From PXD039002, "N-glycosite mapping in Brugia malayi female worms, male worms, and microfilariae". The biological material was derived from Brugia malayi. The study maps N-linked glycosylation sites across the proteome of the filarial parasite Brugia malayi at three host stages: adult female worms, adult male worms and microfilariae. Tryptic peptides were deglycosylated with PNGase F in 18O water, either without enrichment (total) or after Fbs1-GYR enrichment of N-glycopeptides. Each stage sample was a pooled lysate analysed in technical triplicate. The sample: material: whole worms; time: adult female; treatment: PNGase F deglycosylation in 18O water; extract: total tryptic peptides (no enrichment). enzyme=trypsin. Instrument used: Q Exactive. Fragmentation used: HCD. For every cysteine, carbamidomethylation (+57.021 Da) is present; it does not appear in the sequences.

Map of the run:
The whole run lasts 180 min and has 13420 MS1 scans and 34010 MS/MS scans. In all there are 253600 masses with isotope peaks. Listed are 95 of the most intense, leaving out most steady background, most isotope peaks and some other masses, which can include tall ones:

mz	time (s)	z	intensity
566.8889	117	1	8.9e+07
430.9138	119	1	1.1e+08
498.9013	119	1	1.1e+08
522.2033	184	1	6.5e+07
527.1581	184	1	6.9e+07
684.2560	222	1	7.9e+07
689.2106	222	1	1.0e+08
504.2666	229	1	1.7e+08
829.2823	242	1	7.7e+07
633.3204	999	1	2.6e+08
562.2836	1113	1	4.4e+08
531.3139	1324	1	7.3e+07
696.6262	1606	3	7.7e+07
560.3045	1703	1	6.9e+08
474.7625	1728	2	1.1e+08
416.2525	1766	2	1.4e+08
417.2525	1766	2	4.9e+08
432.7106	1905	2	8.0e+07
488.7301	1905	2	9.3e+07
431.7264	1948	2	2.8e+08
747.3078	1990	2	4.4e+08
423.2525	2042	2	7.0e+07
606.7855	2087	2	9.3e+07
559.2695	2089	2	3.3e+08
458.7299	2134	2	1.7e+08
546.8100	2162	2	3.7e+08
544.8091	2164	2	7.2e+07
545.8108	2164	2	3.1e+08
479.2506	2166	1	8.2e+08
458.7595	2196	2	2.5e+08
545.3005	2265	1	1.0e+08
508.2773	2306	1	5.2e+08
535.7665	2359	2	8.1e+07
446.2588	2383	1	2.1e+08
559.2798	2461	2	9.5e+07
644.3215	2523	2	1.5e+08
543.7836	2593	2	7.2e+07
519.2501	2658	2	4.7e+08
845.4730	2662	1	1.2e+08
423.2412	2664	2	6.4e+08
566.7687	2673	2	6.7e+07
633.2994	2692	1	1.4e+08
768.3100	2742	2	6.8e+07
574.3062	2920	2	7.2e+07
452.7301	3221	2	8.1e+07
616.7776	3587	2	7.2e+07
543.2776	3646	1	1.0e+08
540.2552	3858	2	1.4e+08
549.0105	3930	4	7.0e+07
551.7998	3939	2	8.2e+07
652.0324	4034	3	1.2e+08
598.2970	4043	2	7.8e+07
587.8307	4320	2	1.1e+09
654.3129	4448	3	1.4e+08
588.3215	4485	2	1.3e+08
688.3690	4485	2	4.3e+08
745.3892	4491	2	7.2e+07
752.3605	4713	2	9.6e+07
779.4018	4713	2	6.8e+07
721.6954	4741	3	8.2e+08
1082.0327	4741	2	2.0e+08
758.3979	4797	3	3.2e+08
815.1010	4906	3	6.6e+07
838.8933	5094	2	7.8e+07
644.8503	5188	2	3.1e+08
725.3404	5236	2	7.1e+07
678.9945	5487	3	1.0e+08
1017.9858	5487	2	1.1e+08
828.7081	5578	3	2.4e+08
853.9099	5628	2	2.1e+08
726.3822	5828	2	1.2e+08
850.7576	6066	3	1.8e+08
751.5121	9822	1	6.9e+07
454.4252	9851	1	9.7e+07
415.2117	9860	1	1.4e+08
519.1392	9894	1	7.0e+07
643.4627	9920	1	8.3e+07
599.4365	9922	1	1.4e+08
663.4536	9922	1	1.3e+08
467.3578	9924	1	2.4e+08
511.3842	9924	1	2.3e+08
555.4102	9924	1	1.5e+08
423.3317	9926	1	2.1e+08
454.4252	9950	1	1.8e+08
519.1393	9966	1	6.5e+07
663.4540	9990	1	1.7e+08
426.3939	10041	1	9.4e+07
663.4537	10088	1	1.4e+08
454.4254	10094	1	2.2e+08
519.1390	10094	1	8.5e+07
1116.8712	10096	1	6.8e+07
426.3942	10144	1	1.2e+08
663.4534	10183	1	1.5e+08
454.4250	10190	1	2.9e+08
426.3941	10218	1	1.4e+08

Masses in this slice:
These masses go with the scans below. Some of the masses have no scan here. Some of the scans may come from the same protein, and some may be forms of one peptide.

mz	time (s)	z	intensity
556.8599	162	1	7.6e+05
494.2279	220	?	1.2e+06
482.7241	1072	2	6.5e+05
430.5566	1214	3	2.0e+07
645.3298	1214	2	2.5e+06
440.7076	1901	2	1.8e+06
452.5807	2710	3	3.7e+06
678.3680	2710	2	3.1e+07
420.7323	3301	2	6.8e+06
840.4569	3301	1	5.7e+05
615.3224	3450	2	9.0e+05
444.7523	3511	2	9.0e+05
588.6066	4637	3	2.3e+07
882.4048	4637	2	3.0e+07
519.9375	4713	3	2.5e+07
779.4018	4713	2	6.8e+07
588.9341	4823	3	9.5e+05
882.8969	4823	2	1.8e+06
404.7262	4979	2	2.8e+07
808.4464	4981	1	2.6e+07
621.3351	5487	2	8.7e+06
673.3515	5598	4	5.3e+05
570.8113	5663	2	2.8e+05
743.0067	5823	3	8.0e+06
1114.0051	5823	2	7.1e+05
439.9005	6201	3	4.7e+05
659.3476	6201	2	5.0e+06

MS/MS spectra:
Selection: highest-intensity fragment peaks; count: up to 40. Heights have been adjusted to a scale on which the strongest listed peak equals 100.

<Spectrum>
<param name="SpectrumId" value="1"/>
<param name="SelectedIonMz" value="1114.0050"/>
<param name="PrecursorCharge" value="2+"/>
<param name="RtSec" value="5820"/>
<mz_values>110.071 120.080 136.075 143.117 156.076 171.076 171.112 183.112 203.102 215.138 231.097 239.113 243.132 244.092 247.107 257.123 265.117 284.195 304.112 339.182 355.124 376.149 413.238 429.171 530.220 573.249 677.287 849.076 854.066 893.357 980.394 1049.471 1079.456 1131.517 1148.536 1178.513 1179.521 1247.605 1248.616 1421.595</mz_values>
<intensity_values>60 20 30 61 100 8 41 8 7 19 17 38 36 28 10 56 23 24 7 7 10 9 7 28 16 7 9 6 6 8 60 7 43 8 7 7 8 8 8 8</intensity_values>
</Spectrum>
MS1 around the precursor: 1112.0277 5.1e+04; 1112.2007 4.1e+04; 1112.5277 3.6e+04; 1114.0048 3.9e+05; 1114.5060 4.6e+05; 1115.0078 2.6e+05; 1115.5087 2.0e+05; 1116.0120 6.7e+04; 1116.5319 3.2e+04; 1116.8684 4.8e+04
Identified fragments: 156.076 is y1, 257.123 is y2, 429.171 is y4, 530.220 is y5, 677.287 is y6, 893.357 is y8, 980.394 is y9, 1079.456 is y10, 1178.513 is y11, 1421.595 is y13, 171.112 is b2, 284.195 is b3, 413.238 is b4, 1049.471 is b9, 1148.536 is b10, 1247.605 is b11, 239.113 is y2-H2O, 1131.517 is b10-NH3, 143.117 is a2, 203.102 is internal-TE-CO, 215.138 is internal-LE-CO, 231.097 is internal-TE, 243.132 is internal-LE, 244.092 is internal-DQ, 247.107 is internal-YT-H2O, 265.117 is internal-YT, 304.112 is internal-STD, 110.071 is imm(H), 120.080 is imm(F), 136.075 is imm(Y), 1179.521 is y11 13C, 1248.616 is b11 13C
Shortlist: {"GILEYTEDQVVSTDFTGDTH": "near certain, 99%"}

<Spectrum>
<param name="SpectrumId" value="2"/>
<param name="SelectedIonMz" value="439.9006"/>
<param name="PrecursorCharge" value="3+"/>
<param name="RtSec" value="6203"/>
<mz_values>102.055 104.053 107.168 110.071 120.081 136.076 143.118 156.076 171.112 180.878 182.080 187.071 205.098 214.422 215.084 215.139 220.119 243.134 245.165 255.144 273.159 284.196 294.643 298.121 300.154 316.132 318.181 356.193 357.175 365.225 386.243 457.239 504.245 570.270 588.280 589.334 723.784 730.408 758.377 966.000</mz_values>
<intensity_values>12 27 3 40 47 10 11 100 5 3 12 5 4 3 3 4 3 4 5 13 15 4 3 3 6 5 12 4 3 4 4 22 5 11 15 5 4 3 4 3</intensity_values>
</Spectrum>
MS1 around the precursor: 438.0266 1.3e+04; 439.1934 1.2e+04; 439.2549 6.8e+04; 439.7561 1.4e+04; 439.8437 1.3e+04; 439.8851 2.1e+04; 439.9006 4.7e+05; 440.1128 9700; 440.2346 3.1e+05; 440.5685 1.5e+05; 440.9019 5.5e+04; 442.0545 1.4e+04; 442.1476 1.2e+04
Identified fragments: 156.076 is y1, 255.144 is y2, 356.193 is y3, 457.239 is y4, 588.280 is y5, 294.643 is y5++, 758.377 is y7, 205.098 is b2, 318.181 is b3, 730.408 is b7, 220.119 is y4-H2O++, 570.270 is y5-H2O, 143.118 is internal-GI-CO, 171.112 is internal-GI, 187.071 is internal-EG, 215.139 is internal-IE-CO, 243.134 is internal-IE, 284.196 is internal-GII, 300.154 is internal-IEG, 102.055 is imm(E), 104.053 is imm(M), 110.071 is imm(H), 120.081 is imm(F)
Shortlist: {"FGIIEGLMTTVH": "near certain, 99%"}

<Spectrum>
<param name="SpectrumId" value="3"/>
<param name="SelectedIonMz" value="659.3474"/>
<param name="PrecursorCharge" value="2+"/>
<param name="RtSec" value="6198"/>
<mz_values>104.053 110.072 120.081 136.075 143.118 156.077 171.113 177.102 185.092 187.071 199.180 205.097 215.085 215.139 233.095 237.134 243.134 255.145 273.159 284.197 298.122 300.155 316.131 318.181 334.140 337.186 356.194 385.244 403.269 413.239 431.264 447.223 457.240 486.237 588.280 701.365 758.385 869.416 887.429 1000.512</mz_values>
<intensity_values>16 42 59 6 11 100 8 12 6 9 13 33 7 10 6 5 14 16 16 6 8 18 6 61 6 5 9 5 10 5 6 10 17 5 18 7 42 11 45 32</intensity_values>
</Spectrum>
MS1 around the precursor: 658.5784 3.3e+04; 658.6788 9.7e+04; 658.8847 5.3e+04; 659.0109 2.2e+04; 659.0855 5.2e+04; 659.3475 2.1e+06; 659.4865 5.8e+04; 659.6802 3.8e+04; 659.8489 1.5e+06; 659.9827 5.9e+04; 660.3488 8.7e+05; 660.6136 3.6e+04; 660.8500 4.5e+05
Same neutral mass as scan 2, in a different charge state and at about the same time. Shared peaks include that scan's b2, b3, y1, y2, y3, y4, y5 and y7.
Identified fragments: 156.077 is y1, 255.145 is y2, 356.194 is y3, 457.240 is y4, 588.280 is y5, 701.365 is y6, 758.385 is y7, 887.429 is y8, 1000.512 is y9, 205.097 is b2, 318.181 is b3, 431.264 is b4, 237.134 is y2-H2O, 869.416 is y8-H2O, 177.102 is a2, 403.269 is a4, 143.118 is internal-GI-CO, 171.113 is internal-GI, 187.071 is internal-EG, 215.085 is internal-MT-H2O, 215.139 is internal-IE-CO, 233.095 is internal-MT, 243.134 is internal-IE, 284.197 is internal-GII, 300.155 is internal-IEG, 316.131 is internal-MTT-H2O, 334.140 is internal-MTT, 413.239 is internal-GIIE, 104.053 is imm(M), 110.072 is imm(H), 120.081 is imm(F)
Shortlist: {"FGIIEGLMTTVH": "near certain, 99%"}

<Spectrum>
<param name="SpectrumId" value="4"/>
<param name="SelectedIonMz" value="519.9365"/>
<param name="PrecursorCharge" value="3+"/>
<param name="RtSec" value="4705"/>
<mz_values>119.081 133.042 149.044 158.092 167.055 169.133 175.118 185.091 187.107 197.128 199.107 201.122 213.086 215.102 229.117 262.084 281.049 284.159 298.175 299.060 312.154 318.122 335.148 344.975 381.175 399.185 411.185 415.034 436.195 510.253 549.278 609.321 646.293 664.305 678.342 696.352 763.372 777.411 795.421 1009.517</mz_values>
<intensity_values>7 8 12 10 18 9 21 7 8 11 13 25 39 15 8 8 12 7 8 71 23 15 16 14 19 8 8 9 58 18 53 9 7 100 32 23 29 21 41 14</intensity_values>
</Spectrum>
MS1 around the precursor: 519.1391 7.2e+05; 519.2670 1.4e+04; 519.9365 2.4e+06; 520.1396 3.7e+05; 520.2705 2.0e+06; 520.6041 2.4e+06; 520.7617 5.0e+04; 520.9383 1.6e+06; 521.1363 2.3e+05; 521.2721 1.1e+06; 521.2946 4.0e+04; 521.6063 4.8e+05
Identified fragments: 175.118 is y1, 335.148 is y2, 436.195 is y3, 549.278 is y4, 664.305 is y5, 763.372 is y6, 197.128 is b2, 298.175 is b3, 510.253 is b5, 609.321 is b6, 696.352 is b7, 795.421 is b8, 1009.517 is b10, 158.092 is y1-NH3, 318.122 is y2-NH3, 646.293 is y5-H2O, 678.342 is b7-H2O, 777.411 is b8-H2O, 169.133 is a2, 185.091 is internal-PD-CO, 187.107 is internal-VS, 199.107 is internal-PT, 201.122 is internal-DL-CO, 213.086 is internal-PD, 215.102 is internal-DV, 229.117 is internal-DL, 262.084 is internal-TC, 312.154 is internal-PDV, 399.185 is internal-PDVS, 411.185 is internal-PTPD, 133.042 is imm(C(cam))
Shortlist: {"VPTPDVSVVDLTCR": "near certain, 98%"}

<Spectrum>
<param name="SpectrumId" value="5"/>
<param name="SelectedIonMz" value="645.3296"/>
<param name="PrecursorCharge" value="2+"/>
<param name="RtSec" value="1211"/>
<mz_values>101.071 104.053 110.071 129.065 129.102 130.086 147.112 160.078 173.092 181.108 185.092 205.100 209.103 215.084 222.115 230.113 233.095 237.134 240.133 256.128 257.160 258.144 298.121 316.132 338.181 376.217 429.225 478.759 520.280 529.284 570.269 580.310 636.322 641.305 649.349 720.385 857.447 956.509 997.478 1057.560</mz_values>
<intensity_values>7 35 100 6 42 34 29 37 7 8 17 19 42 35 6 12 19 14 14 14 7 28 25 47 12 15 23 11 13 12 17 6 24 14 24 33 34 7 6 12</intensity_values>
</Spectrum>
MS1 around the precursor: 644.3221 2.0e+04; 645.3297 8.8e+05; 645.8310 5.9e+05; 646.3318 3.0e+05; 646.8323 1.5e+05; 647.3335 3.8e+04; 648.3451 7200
Identified fragments: 147.112 is y1, 376.217 is y3, 649.349 is y6, 720.385 is y7, 857.447 is y8, 429.225 is y8++, 956.509 is y9, 478.759 is y9++, 1057.560 is y10, 529.284 is y10++, 233.095 is b2, 570.269 is b5, 641.305 is b6, 129.102 is y1-H2O, 130.086 is y1-NH3, 257.160 is y2-H2O, 258.144 is y2-NH3, 520.280 is y10-H2O++, 215.084 is b2-H2O, 316.132 is b3-H2O, 997.478 is b10-H2O, 205.100 is a2, 636.322 is parent-H2O++, 173.092 is internal-AT, 181.108 is internal-HA-CO, 209.103 is internal-HA, 230.113 is internal-TQ, 237.134 is internal-VH, 338.181 is internal-TVH, 101.071 is imm(Q), 104.053 is imm(M), 110.071 is imm(H)
Shortlist: {"MTTVHATTATQK": "near certain, 99%"}

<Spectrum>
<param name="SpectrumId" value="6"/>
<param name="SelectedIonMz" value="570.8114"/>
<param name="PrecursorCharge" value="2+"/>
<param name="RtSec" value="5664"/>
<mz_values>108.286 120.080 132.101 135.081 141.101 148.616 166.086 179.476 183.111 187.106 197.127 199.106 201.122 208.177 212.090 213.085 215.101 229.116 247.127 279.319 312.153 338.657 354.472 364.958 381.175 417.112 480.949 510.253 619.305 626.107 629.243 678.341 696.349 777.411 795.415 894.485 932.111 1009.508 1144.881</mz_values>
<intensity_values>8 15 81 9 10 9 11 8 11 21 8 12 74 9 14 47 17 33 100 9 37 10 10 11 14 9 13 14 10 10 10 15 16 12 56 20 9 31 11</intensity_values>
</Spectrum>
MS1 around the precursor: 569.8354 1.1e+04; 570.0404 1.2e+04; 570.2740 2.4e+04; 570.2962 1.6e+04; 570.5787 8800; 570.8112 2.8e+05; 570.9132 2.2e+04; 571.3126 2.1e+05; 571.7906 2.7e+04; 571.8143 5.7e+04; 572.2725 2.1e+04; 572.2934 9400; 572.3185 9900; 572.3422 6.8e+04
Against scan 4, this peptide measures about 417.18 Da lighter. The peaks in common include that scan's b2, b5, b7, b8 and b10. Shifted by that mass: that scan's y4 to 132.101 (y1 here), y5 to 247.127 (y2 here).
Identified fragments: 132.101 is y1, 247.127 is y2, 197.127 is b2, 510.253 is b5, 696.349 is b7, 795.415 is b8, 894.485 is b9, 1009.508 is b10, 229.116 is y2-H2O, 678.341 is b7-H2O, 777.411 is b8-H2O, 187.106 is internal-VS, 199.106 is internal-PT, 213.085 is internal-PD, 215.101 is internal-DV, 312.153 is internal-PDV
Shortlist: {"VPTPDVSVVDL": "near certain, 99%"}

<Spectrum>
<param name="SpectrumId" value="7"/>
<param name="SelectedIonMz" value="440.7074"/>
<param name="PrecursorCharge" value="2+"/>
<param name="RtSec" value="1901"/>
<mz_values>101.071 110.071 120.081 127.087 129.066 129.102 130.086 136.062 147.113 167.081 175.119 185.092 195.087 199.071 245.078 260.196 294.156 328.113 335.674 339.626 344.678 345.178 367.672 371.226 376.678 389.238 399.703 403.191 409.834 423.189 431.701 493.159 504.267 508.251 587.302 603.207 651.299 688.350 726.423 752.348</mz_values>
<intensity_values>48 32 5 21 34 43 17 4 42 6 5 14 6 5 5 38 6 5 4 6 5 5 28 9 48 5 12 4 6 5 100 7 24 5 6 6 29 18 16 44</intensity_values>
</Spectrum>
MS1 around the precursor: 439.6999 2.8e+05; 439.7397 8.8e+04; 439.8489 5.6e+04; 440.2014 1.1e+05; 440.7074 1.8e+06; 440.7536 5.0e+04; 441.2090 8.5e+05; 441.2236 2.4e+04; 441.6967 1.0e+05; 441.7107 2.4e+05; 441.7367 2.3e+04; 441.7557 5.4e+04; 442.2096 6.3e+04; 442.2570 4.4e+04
Identified fragments: 147.113 is y1, 260.196 is y2, 389.238 is y3, 504.267 is y4, 651.299 is y5, 752.348 is y6, 376.678 is y6++, 129.066 is b2, 129.102 is y1-H2O, 130.086 is y1-NH3, 371.226 is y3-H2O, 587.302 is y5-CH4SO, 688.350 is y6-CH4SO, 344.678 is y6-CH4SO++, 367.672 is y6-H2O++, 403.191 is y7-H2O++, 603.207 is b6-H2O, 101.071 is a2, 431.701 is parent-H2O++, 245.078 is internal-DE, 493.159 is internal-TM[Oxidation]DE
Shortlist: {"GATM[Oxidation]DEIK": "near certain, 99%"}

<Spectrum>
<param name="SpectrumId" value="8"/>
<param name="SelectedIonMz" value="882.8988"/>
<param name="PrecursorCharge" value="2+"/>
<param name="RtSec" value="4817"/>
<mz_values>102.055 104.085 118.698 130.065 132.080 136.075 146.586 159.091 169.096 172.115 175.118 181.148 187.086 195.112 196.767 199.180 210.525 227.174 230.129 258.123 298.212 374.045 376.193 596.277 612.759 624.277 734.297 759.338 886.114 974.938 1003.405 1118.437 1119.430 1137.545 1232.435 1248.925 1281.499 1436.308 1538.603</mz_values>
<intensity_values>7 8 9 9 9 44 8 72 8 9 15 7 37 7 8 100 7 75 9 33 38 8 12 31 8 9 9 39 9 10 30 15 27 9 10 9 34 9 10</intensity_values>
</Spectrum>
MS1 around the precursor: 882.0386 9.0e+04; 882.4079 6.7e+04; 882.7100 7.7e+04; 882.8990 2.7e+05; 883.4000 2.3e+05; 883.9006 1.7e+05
Identified fragments: 175.118 is y1, 376.193 is y3, 596.277 is y5, 759.338 is y6, 1003.405 is y8, 1118.437 is y9, 1281.499 is y10, 734.297 is y11++, 1538.603 is y12, 227.174 is b2, 298.212 is b3, 199.180 is a2, 230.129 is internal-AW-CO, 258.123 is internal-AW, 102.055 is imm(E), 136.075 is imm(Y), 159.091 is imm(W)
Shortlist: {"LIAWYDN[Deamidated]EYGYSNR": "very likely, 95%"}

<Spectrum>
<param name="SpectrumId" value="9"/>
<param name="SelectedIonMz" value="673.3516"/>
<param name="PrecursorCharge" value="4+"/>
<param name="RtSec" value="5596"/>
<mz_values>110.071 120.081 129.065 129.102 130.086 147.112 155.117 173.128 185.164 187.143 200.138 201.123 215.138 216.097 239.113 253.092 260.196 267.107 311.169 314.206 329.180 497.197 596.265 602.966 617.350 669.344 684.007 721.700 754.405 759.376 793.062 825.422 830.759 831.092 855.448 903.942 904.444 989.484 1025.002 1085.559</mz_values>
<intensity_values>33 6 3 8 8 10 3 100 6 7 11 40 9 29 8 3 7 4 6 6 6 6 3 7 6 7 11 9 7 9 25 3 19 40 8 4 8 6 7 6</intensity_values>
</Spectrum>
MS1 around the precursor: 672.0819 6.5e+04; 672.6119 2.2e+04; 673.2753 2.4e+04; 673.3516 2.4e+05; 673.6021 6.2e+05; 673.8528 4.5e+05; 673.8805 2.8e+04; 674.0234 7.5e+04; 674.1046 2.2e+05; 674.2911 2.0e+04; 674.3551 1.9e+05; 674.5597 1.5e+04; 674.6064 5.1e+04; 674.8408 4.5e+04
Identified fragments: no ion series assigned
Shortlist: no peptide assigned

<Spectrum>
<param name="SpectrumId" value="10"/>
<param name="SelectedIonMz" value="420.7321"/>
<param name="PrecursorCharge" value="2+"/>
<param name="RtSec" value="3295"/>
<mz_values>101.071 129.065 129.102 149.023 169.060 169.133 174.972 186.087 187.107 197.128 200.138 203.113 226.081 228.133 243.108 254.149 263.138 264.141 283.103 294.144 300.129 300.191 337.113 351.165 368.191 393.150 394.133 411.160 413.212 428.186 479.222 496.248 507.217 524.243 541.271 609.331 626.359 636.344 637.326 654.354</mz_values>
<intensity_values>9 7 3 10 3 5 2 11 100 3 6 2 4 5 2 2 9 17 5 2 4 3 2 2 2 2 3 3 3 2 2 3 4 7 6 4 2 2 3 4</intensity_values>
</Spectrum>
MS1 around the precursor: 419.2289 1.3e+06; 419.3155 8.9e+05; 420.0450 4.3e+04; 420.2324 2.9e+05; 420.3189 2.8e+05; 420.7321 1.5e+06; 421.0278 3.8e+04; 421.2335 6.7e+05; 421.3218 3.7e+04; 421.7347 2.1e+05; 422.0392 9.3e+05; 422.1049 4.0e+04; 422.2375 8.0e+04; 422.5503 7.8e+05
Identified fragments: 187.107 is y2, 300.191 is y3, 129.065 is b2, 186.087 is b3, 428.186 is b5, 541.271 is b6, 654.354 is b7, 411.160 is b5-NH3, 524.243 is b6-NH3, 636.344 is b7-H2O, 637.326 is b7-NH3, 101.071 is a2, 626.359 is a7, 200.138 is internal-NI-CO, 228.133 is internal-NI, 243.108 is internal-QN, 300.129 is internal-GQN, 413.212 is internal-GQNI
Shortlist: {"GAGQNIIPA": "near certain, 98%"}

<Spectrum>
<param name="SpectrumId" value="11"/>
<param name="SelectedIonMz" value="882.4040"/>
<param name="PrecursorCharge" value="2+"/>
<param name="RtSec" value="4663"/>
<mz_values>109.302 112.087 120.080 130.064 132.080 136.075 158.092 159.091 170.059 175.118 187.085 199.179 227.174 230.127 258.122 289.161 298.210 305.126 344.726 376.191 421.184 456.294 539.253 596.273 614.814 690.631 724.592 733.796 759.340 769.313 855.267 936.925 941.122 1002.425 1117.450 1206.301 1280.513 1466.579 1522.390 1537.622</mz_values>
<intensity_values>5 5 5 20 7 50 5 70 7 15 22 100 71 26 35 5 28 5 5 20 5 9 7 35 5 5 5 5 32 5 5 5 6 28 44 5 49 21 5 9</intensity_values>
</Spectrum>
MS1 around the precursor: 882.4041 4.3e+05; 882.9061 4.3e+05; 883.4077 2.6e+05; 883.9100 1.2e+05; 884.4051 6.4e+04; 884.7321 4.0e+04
Relative to scan 8, this peptide measures about 0.99 Da lighter. The peaks in common include that scan's b2, b3, y1, y3, y5 and y6. Shifted by that mass, divided by the ion's charge: that scan's y8 to 1002.425, y9 to 1117.450, y10 to 1280.513, y11++ to 733.796, y12 to 1537.622.
Identified fragments: 175.118 is y1, 289.161 is y2, 376.191 is y3, 539.253 is y4, 596.273 is y5, 759.340 is y6, 1002.425 is y8, 1117.450 is y9, 1280.513 is y10, 1466.579 is y11, 733.796 is y11++, 1537.622 is y12, 769.313 is y12++, 227.174 is b2, 298.210 is b3, 158.092 is y1-NH3, 199.179 is a2, 230.127 is internal-AW-CO, 258.122 is internal-AW, 421.184 is internal-AWY, 112.087 is imm(R-NH3), 136.075 is imm(Y), 159.091 is imm(W)
Shortlist: {"LIAWYDNEYGYSNR": "near certain, 99%"}

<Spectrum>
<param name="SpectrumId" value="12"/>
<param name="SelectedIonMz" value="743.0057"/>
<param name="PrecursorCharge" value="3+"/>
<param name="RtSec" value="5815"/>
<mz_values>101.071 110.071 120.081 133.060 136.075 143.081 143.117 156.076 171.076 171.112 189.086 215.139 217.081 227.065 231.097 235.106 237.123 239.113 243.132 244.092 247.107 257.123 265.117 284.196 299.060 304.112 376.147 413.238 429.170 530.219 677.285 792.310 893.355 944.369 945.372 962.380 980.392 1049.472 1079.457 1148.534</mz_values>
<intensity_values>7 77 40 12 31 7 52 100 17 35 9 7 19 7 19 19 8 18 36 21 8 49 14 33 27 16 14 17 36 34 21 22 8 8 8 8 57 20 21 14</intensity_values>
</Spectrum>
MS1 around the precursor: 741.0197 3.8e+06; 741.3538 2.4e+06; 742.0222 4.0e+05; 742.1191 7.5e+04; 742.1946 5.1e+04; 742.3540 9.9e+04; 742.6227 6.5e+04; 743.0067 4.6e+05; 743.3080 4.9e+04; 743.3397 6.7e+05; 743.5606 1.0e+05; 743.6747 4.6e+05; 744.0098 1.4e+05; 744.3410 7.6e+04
The same neutral mass as scan 1, in a different charge state and at about the same time. Shared peaks include scan 1's y1, y2, y4, y5, y6, y8, y9 and y10.
Identified fragments: 156.076 is y1, 257.123 is y2, 429.170 is y4, 530.219 is y5, 677.285 is y6, 792.310 is y7, 893.355 is y8, 980.392 is y9, 1079.457 is y10, 171.112 is b2, 284.196 is b3, 413.238 is b4, 1049.472 is b9, 1148.534 is b10, 239.113 is y2-H2O, 962.380 is y9-H2O, 143.117 is a2, 171.076 is internal-ST-H2O, 189.086 is internal-ST, 215.139 is internal-LE-CO, 217.081 is internal-TD, 231.097 is internal-TE, 237.123 is internal-YT-CO, 243.132 is internal-LE, 244.092 is internal-DQ, 247.107 is internal-YT-H2O, 265.117 is internal-YT, 304.112 is internal-STD, 101.071 is imm(Q), 110.071 is imm(H), 120.081 is imm(F), 136.075 is imm(Y)
Shortlist: {"GILEYTEDQVVSTDFTGDTH": "near certain, 99%"}

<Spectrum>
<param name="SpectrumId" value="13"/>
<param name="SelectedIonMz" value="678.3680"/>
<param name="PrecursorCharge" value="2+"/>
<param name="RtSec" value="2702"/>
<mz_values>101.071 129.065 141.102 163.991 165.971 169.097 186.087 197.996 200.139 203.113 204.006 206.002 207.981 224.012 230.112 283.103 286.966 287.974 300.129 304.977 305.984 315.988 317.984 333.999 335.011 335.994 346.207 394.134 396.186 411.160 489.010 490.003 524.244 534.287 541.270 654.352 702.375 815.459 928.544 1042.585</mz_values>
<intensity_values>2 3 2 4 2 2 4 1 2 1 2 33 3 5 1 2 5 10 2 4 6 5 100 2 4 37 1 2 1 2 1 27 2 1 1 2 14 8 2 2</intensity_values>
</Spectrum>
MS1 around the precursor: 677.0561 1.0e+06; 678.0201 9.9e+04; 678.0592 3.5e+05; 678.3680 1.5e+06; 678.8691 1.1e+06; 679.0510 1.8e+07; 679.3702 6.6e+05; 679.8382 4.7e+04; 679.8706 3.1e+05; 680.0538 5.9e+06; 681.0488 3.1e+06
Compared with scan 10, the neutral mass is about 515.27 Da heavier. Shared peaks include scan 10's b2, b3, b6 and b7. Shifted by that mass: that scan's y2 to 702.375 (y8 here), y3 to 815.459 (y9 here).
Identified fragments: 346.207 is y4, 534.287 is y6, 702.375 is y8, 815.459 is y9, 928.544 is y10, 1042.585 is y11, 129.065 is b2, 186.087 is b3, 541.270 is b6, 654.352 is b7, 200.139 is y2-H2O, 411.160 is b5-NH3, 524.244 is b6-NH3, 101.071 is a2
Shortlist: {"GAGQNIIPASTGAAK": "very likely, 90%"}

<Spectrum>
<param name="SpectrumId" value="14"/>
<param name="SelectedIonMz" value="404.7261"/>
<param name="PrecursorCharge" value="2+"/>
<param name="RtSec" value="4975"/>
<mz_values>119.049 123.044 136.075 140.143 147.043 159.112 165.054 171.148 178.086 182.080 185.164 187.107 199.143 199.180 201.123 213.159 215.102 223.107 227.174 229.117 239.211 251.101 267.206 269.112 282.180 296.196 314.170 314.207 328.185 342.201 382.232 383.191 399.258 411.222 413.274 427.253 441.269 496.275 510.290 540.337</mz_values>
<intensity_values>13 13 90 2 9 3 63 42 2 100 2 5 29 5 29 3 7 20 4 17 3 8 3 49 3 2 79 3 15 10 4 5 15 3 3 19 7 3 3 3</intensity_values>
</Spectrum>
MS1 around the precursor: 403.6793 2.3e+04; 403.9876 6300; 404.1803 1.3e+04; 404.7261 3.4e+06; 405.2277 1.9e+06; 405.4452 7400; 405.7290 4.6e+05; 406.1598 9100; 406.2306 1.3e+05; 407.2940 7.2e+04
Identified fragments: 182.080 is y1, 269.112 is y2, 199.143 is b2, 314.170 is b3, 427.253 is b4, 540.337 is b5, 251.101 is y2-H2O, 171.148 is a2, 399.258 is a4, 187.107 is internal-VD-CO, 199.180 is internal-LI-CO, 201.123 is internal-IS, 215.102 is internal-VD, 227.174 is internal-LI, 229.117 is internal-DL, 296.196 is internal-LIS-H2O, 314.207 is internal-LIS, 328.185 is internal-VDL, 342.201 is internal-DLI, 441.269 is internal-VDLI, 136.075 is imm(Y)
Shortlist: {"VVDLISY": "very likely, 95%"}

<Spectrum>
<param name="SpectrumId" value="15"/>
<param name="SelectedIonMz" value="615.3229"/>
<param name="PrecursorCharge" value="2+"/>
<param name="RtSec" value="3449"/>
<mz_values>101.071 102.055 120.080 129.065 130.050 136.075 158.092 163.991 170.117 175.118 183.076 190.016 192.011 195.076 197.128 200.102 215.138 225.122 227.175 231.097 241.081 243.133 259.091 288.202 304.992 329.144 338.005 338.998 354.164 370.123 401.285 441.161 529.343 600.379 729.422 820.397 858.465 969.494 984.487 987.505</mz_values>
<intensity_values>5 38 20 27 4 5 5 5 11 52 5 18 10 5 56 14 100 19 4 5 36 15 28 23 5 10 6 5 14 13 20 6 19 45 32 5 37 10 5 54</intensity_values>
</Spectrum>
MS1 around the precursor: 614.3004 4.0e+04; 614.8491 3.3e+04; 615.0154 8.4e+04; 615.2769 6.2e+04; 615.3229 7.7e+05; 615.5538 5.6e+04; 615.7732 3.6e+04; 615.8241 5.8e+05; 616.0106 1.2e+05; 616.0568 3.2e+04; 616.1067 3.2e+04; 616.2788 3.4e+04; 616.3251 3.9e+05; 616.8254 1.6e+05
Identified fragments: 175.118 is y1, 288.202 is y2, 401.285 is y3, 529.343 is y4, 600.379 is y5, 729.422 is y6, 858.465 is y7, 987.505 is y8, 243.133 is b2, 158.092 is y1-NH3, 969.494 is y8-H2O, 225.122 is b2-H2O, 354.164 is b3-H2O, 102.055 is a1, 215.138 is a2, 200.102 is internal-AQ, 227.175 is internal-LI, 231.097 is internal-EE-CO, 241.081 is internal-EE-H2O, 259.091 is internal-EE, 329.144 is internal-EAQ, 101.071 is imm(Q)
Shortlist: {"EIEEEAQLIR": "near certain, 99%"}

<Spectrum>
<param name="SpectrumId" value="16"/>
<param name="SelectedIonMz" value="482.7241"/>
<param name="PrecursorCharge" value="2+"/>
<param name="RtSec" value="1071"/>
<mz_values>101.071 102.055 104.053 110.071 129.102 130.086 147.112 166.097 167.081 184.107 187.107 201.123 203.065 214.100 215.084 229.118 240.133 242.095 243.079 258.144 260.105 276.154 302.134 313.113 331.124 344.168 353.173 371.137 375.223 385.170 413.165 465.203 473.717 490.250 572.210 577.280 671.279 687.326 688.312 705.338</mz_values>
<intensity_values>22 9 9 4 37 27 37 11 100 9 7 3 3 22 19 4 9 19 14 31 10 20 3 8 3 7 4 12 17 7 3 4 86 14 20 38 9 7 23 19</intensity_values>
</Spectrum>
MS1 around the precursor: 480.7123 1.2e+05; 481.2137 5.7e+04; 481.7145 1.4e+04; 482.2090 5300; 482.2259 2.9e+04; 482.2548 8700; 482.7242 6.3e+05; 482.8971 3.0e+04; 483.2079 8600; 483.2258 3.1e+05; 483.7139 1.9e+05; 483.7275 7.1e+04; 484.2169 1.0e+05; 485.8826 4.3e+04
Identified fragments: 147.112 is y1, 276.154 is y2, 375.223 is y3, 490.250 is y4, 577.280 is y5, 705.338 is y6, 353.173 is y6++, 260.105 is b2, 129.102 is y1-H2O, 130.086 is y1-NH3, 258.144 is y2-H2O, 687.326 is y6-H2O, 688.312 is y6-NH3, 344.168 is y6-H2O++, 242.095 is b2-H2O, 243.079 is b2-NH3, 371.137 is b3-NH3, 572.210 is b5-H2O, 671.279 is b6-H2O, 101.071 is a1, 473.717 is parent-H2O++, 201.123 is internal-VE-CO, 203.065 is internal-SD, 229.118 is internal-VE, 302.134 is internal-SDV, 313.113 is internal-QSD-H2O, 331.124 is internal-QSD, 102.055 is imm(E), 104.053 is imm(M)
Shortlist: {"QMQSDVEK": "near certain, 99%"}

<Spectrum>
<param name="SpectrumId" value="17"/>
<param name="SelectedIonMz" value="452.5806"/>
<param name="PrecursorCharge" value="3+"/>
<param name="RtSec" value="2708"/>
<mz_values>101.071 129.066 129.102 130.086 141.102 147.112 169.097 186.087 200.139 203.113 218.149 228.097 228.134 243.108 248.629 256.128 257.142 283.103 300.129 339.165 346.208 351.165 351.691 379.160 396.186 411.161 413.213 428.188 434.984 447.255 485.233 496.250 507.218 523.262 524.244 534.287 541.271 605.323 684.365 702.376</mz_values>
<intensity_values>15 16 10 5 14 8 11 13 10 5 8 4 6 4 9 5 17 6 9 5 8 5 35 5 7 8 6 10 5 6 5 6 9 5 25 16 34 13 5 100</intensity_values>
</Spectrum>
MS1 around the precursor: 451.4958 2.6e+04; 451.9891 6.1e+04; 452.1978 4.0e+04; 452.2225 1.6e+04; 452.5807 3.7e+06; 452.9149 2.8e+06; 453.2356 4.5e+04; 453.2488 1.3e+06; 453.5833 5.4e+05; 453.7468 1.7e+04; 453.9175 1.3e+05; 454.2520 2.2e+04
Same neutral mass as scan 13, at another charge and at about the same time. Shared peaks include scan 13's b2, b3, b6, y4, y6 and y8.
Identified fragments: 147.112 is y1, 218.149 is y2, 346.208 is y4, 447.255 is y5, 534.287 is y6, 605.323 is y7, 702.376 is y8, 351.691 is y8++, 129.066 is b2, 186.087 is b3, 428.188 is b5, 541.271 is b6, 129.102 is y1-H2O, 130.086 is y1-NH3, 200.139 is y2-H2O, 684.365 is y8-H2O, 411.161 is b5-NH3, 523.262 is b6-H2O, 524.244 is b6-NH3, 101.071 is a2, 141.102 is internal-PA-CO, 169.097 is internal-PA, 228.134 is internal-NI, 243.108 is internal-QN, 256.128 is internal-PAS, 300.129 is internal-GQN, 413.213 is internal-GQNI, 485.233 is internal-PASTGA
Shortlist: {"GAGQNIIPASTGAAK": "near certain, 99%"}

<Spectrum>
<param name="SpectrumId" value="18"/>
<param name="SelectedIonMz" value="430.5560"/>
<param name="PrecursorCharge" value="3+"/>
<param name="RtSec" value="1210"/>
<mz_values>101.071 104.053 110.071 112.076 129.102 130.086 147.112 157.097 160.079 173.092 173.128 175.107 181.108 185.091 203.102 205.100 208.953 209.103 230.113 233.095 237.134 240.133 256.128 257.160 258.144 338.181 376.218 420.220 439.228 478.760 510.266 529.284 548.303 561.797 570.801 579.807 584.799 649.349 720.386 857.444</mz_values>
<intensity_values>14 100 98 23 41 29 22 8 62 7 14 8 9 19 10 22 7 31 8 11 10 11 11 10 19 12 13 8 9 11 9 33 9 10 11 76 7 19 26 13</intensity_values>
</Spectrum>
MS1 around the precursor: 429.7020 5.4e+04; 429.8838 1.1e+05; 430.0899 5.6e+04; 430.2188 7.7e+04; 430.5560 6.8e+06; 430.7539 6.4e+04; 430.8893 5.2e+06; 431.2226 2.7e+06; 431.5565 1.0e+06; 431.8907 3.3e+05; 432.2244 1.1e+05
Same neutral mass as scan 5, at another charge and at about the same time. The peaks in common include scan 5's b2, y1, y3, y6, y7, y8, y9++ and y10++.
Identified fragments: 147.112 is y1, 376.218 is y3, 548.303 is y5, 649.349 is y6, 720.386 is y7, 857.444 is y8, 478.760 is y9++, 529.284 is y10++, 579.807 is y11++, 233.095 is b2, 129.102 is y1-H2O, 130.086 is y1-NH3, 257.160 is y2-H2O, 258.144 is y2-NH3, 420.220 is y8-H2O++, 570.801 is y11-H2O++, 205.100 is a2, 173.092 is internal-AT, 175.107 is internal-TT-CO, 181.108 is internal-HA-CO, 185.091 is internal-TT-H2O, 203.102 is internal-TT, 209.103 is internal-HA, 230.113 is internal-TQ, 237.134 is internal-VH, 338.181 is internal-TVH, 439.228 is internal-TTVH, 101.071 is imm(Q), 104.053 is imm(M), 110.071 is imm(H)
Shortlist: {"MTTVHATTATQK": "near certain, 99%"}

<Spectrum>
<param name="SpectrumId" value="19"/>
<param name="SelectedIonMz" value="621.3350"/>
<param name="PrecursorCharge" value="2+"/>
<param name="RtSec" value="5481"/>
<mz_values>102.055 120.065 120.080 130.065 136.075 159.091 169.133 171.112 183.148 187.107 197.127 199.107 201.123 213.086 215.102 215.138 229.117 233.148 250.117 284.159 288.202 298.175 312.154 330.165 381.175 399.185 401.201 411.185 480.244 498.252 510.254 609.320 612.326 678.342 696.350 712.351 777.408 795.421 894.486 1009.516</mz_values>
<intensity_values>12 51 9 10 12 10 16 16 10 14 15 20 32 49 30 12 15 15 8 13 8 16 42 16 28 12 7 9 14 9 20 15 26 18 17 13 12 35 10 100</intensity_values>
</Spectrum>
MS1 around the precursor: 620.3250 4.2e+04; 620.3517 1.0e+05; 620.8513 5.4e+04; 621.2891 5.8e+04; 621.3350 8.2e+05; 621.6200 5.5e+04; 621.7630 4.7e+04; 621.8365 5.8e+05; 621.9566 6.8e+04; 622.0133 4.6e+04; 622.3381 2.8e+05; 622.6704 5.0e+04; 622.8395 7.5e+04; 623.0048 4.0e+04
Compared with scan 6, the neutral mass is about 101.05 Da heavier. Recurring here: that scan's b2, b5, b7, b8, b9 and b10. Moved by the same mass: scan 6's y1 to 233.148 (y2 here).
Identified fragments: 120.065 is y1, 233.148 is y2, 197.127 is b2, 298.175 is b3, 510.254 is b5, 609.320 is b6, 696.350 is b7, 795.421 is b8, 894.486 is b9, 1009.516 is b10, 102.055 is y1-H2O, 215.138 is y2-H2O, 330.165 is y3-H2O, 678.342 is b7-H2O, 777.408 is b8-H2O, 169.133 is a2, 612.326 is parent-H2O++, 171.112 is internal-PT-CO, 187.107 is internal-VS, 199.107 is internal-PT, 201.123 is internal-DL-CO, 213.086 is internal-PD, 215.102 is internal-DV, 229.117 is internal-DL, 312.154 is internal-PDV, 399.185 is internal-PDVS, 401.201 is internal-DVSV, 411.185 is internal-PTPD, 498.252 is internal-PDVSV
Shortlist: {"VPTPDVSVVDLT": "near certain, 99%"}

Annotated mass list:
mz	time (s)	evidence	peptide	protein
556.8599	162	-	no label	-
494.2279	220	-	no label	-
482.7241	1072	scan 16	QMQSDVEK	RRM domain-containing protein (A0A4E9FHQ5)
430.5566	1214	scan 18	MTTVHATTATQK	G3PD
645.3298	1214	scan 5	MTTVHATTATQK	G3PD
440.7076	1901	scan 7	GATM[Oxidation]DEIK	G3PD
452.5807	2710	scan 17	GAGQNIIPASTGAAK	G3PD
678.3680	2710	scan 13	GAGQNIIPASTGAAK	G3PD
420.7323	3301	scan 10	GAGQNIIPA	G3PD
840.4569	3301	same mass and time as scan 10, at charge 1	GAGQNIIPA	G3PD
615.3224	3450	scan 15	EIEEEAQLIR	RRM domain-containing protein (A0A4E9FHQ5)
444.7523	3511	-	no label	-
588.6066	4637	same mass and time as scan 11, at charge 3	LIAWYDNEYGYSNR	G3PD
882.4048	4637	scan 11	LIAWYDNEYGYSNR	G3PD
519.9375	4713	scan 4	VPTPDVSVVDLTCR	G3PD
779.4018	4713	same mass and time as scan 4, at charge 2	VPTPDVSVVDLTCR	G3PD
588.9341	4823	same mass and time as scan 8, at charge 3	LIAWYDN[Deamidated]EYGYSNR	G3PD
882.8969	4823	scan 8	LIAWYDN[Deamidated]EYGYSNR	G3PD
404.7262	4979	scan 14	VVDLISY	G3PD
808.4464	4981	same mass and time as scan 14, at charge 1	VVDLISY	G3PD
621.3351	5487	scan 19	VPTPDVSVVDLT	G3PD
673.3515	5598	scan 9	no label	-
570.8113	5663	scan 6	VPTPDVSVVDL	G3PD
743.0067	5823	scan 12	GILEYTEDQVVSTDFTGDTH	G3PD
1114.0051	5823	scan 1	GILEYTEDQVVSTDFTGDTH	G3PD
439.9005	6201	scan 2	FGIIEGLMTTVH	G3PD
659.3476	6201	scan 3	FGIIEGLMTTVH	G3PD

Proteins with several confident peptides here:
- Scans 1, 2, 3, 4, 5, 6, 7, 8, 10, 11, 12, 13, 14, 17, 18 and 19: 11 peptides of Glyceraldehyde-3-phosphate dehydrogenase (G3PD, P48812). These scans cover residues 173-191, 206-220, 240-253, 257-264, 277-296 and 315-335 of its 339 residues.
- Scans 15 and 16: 2 peptides of RRM domain-containing protein (Bm2265, A0A4E9FHQ5). These scans cover residues 84-101 of its 250 residues.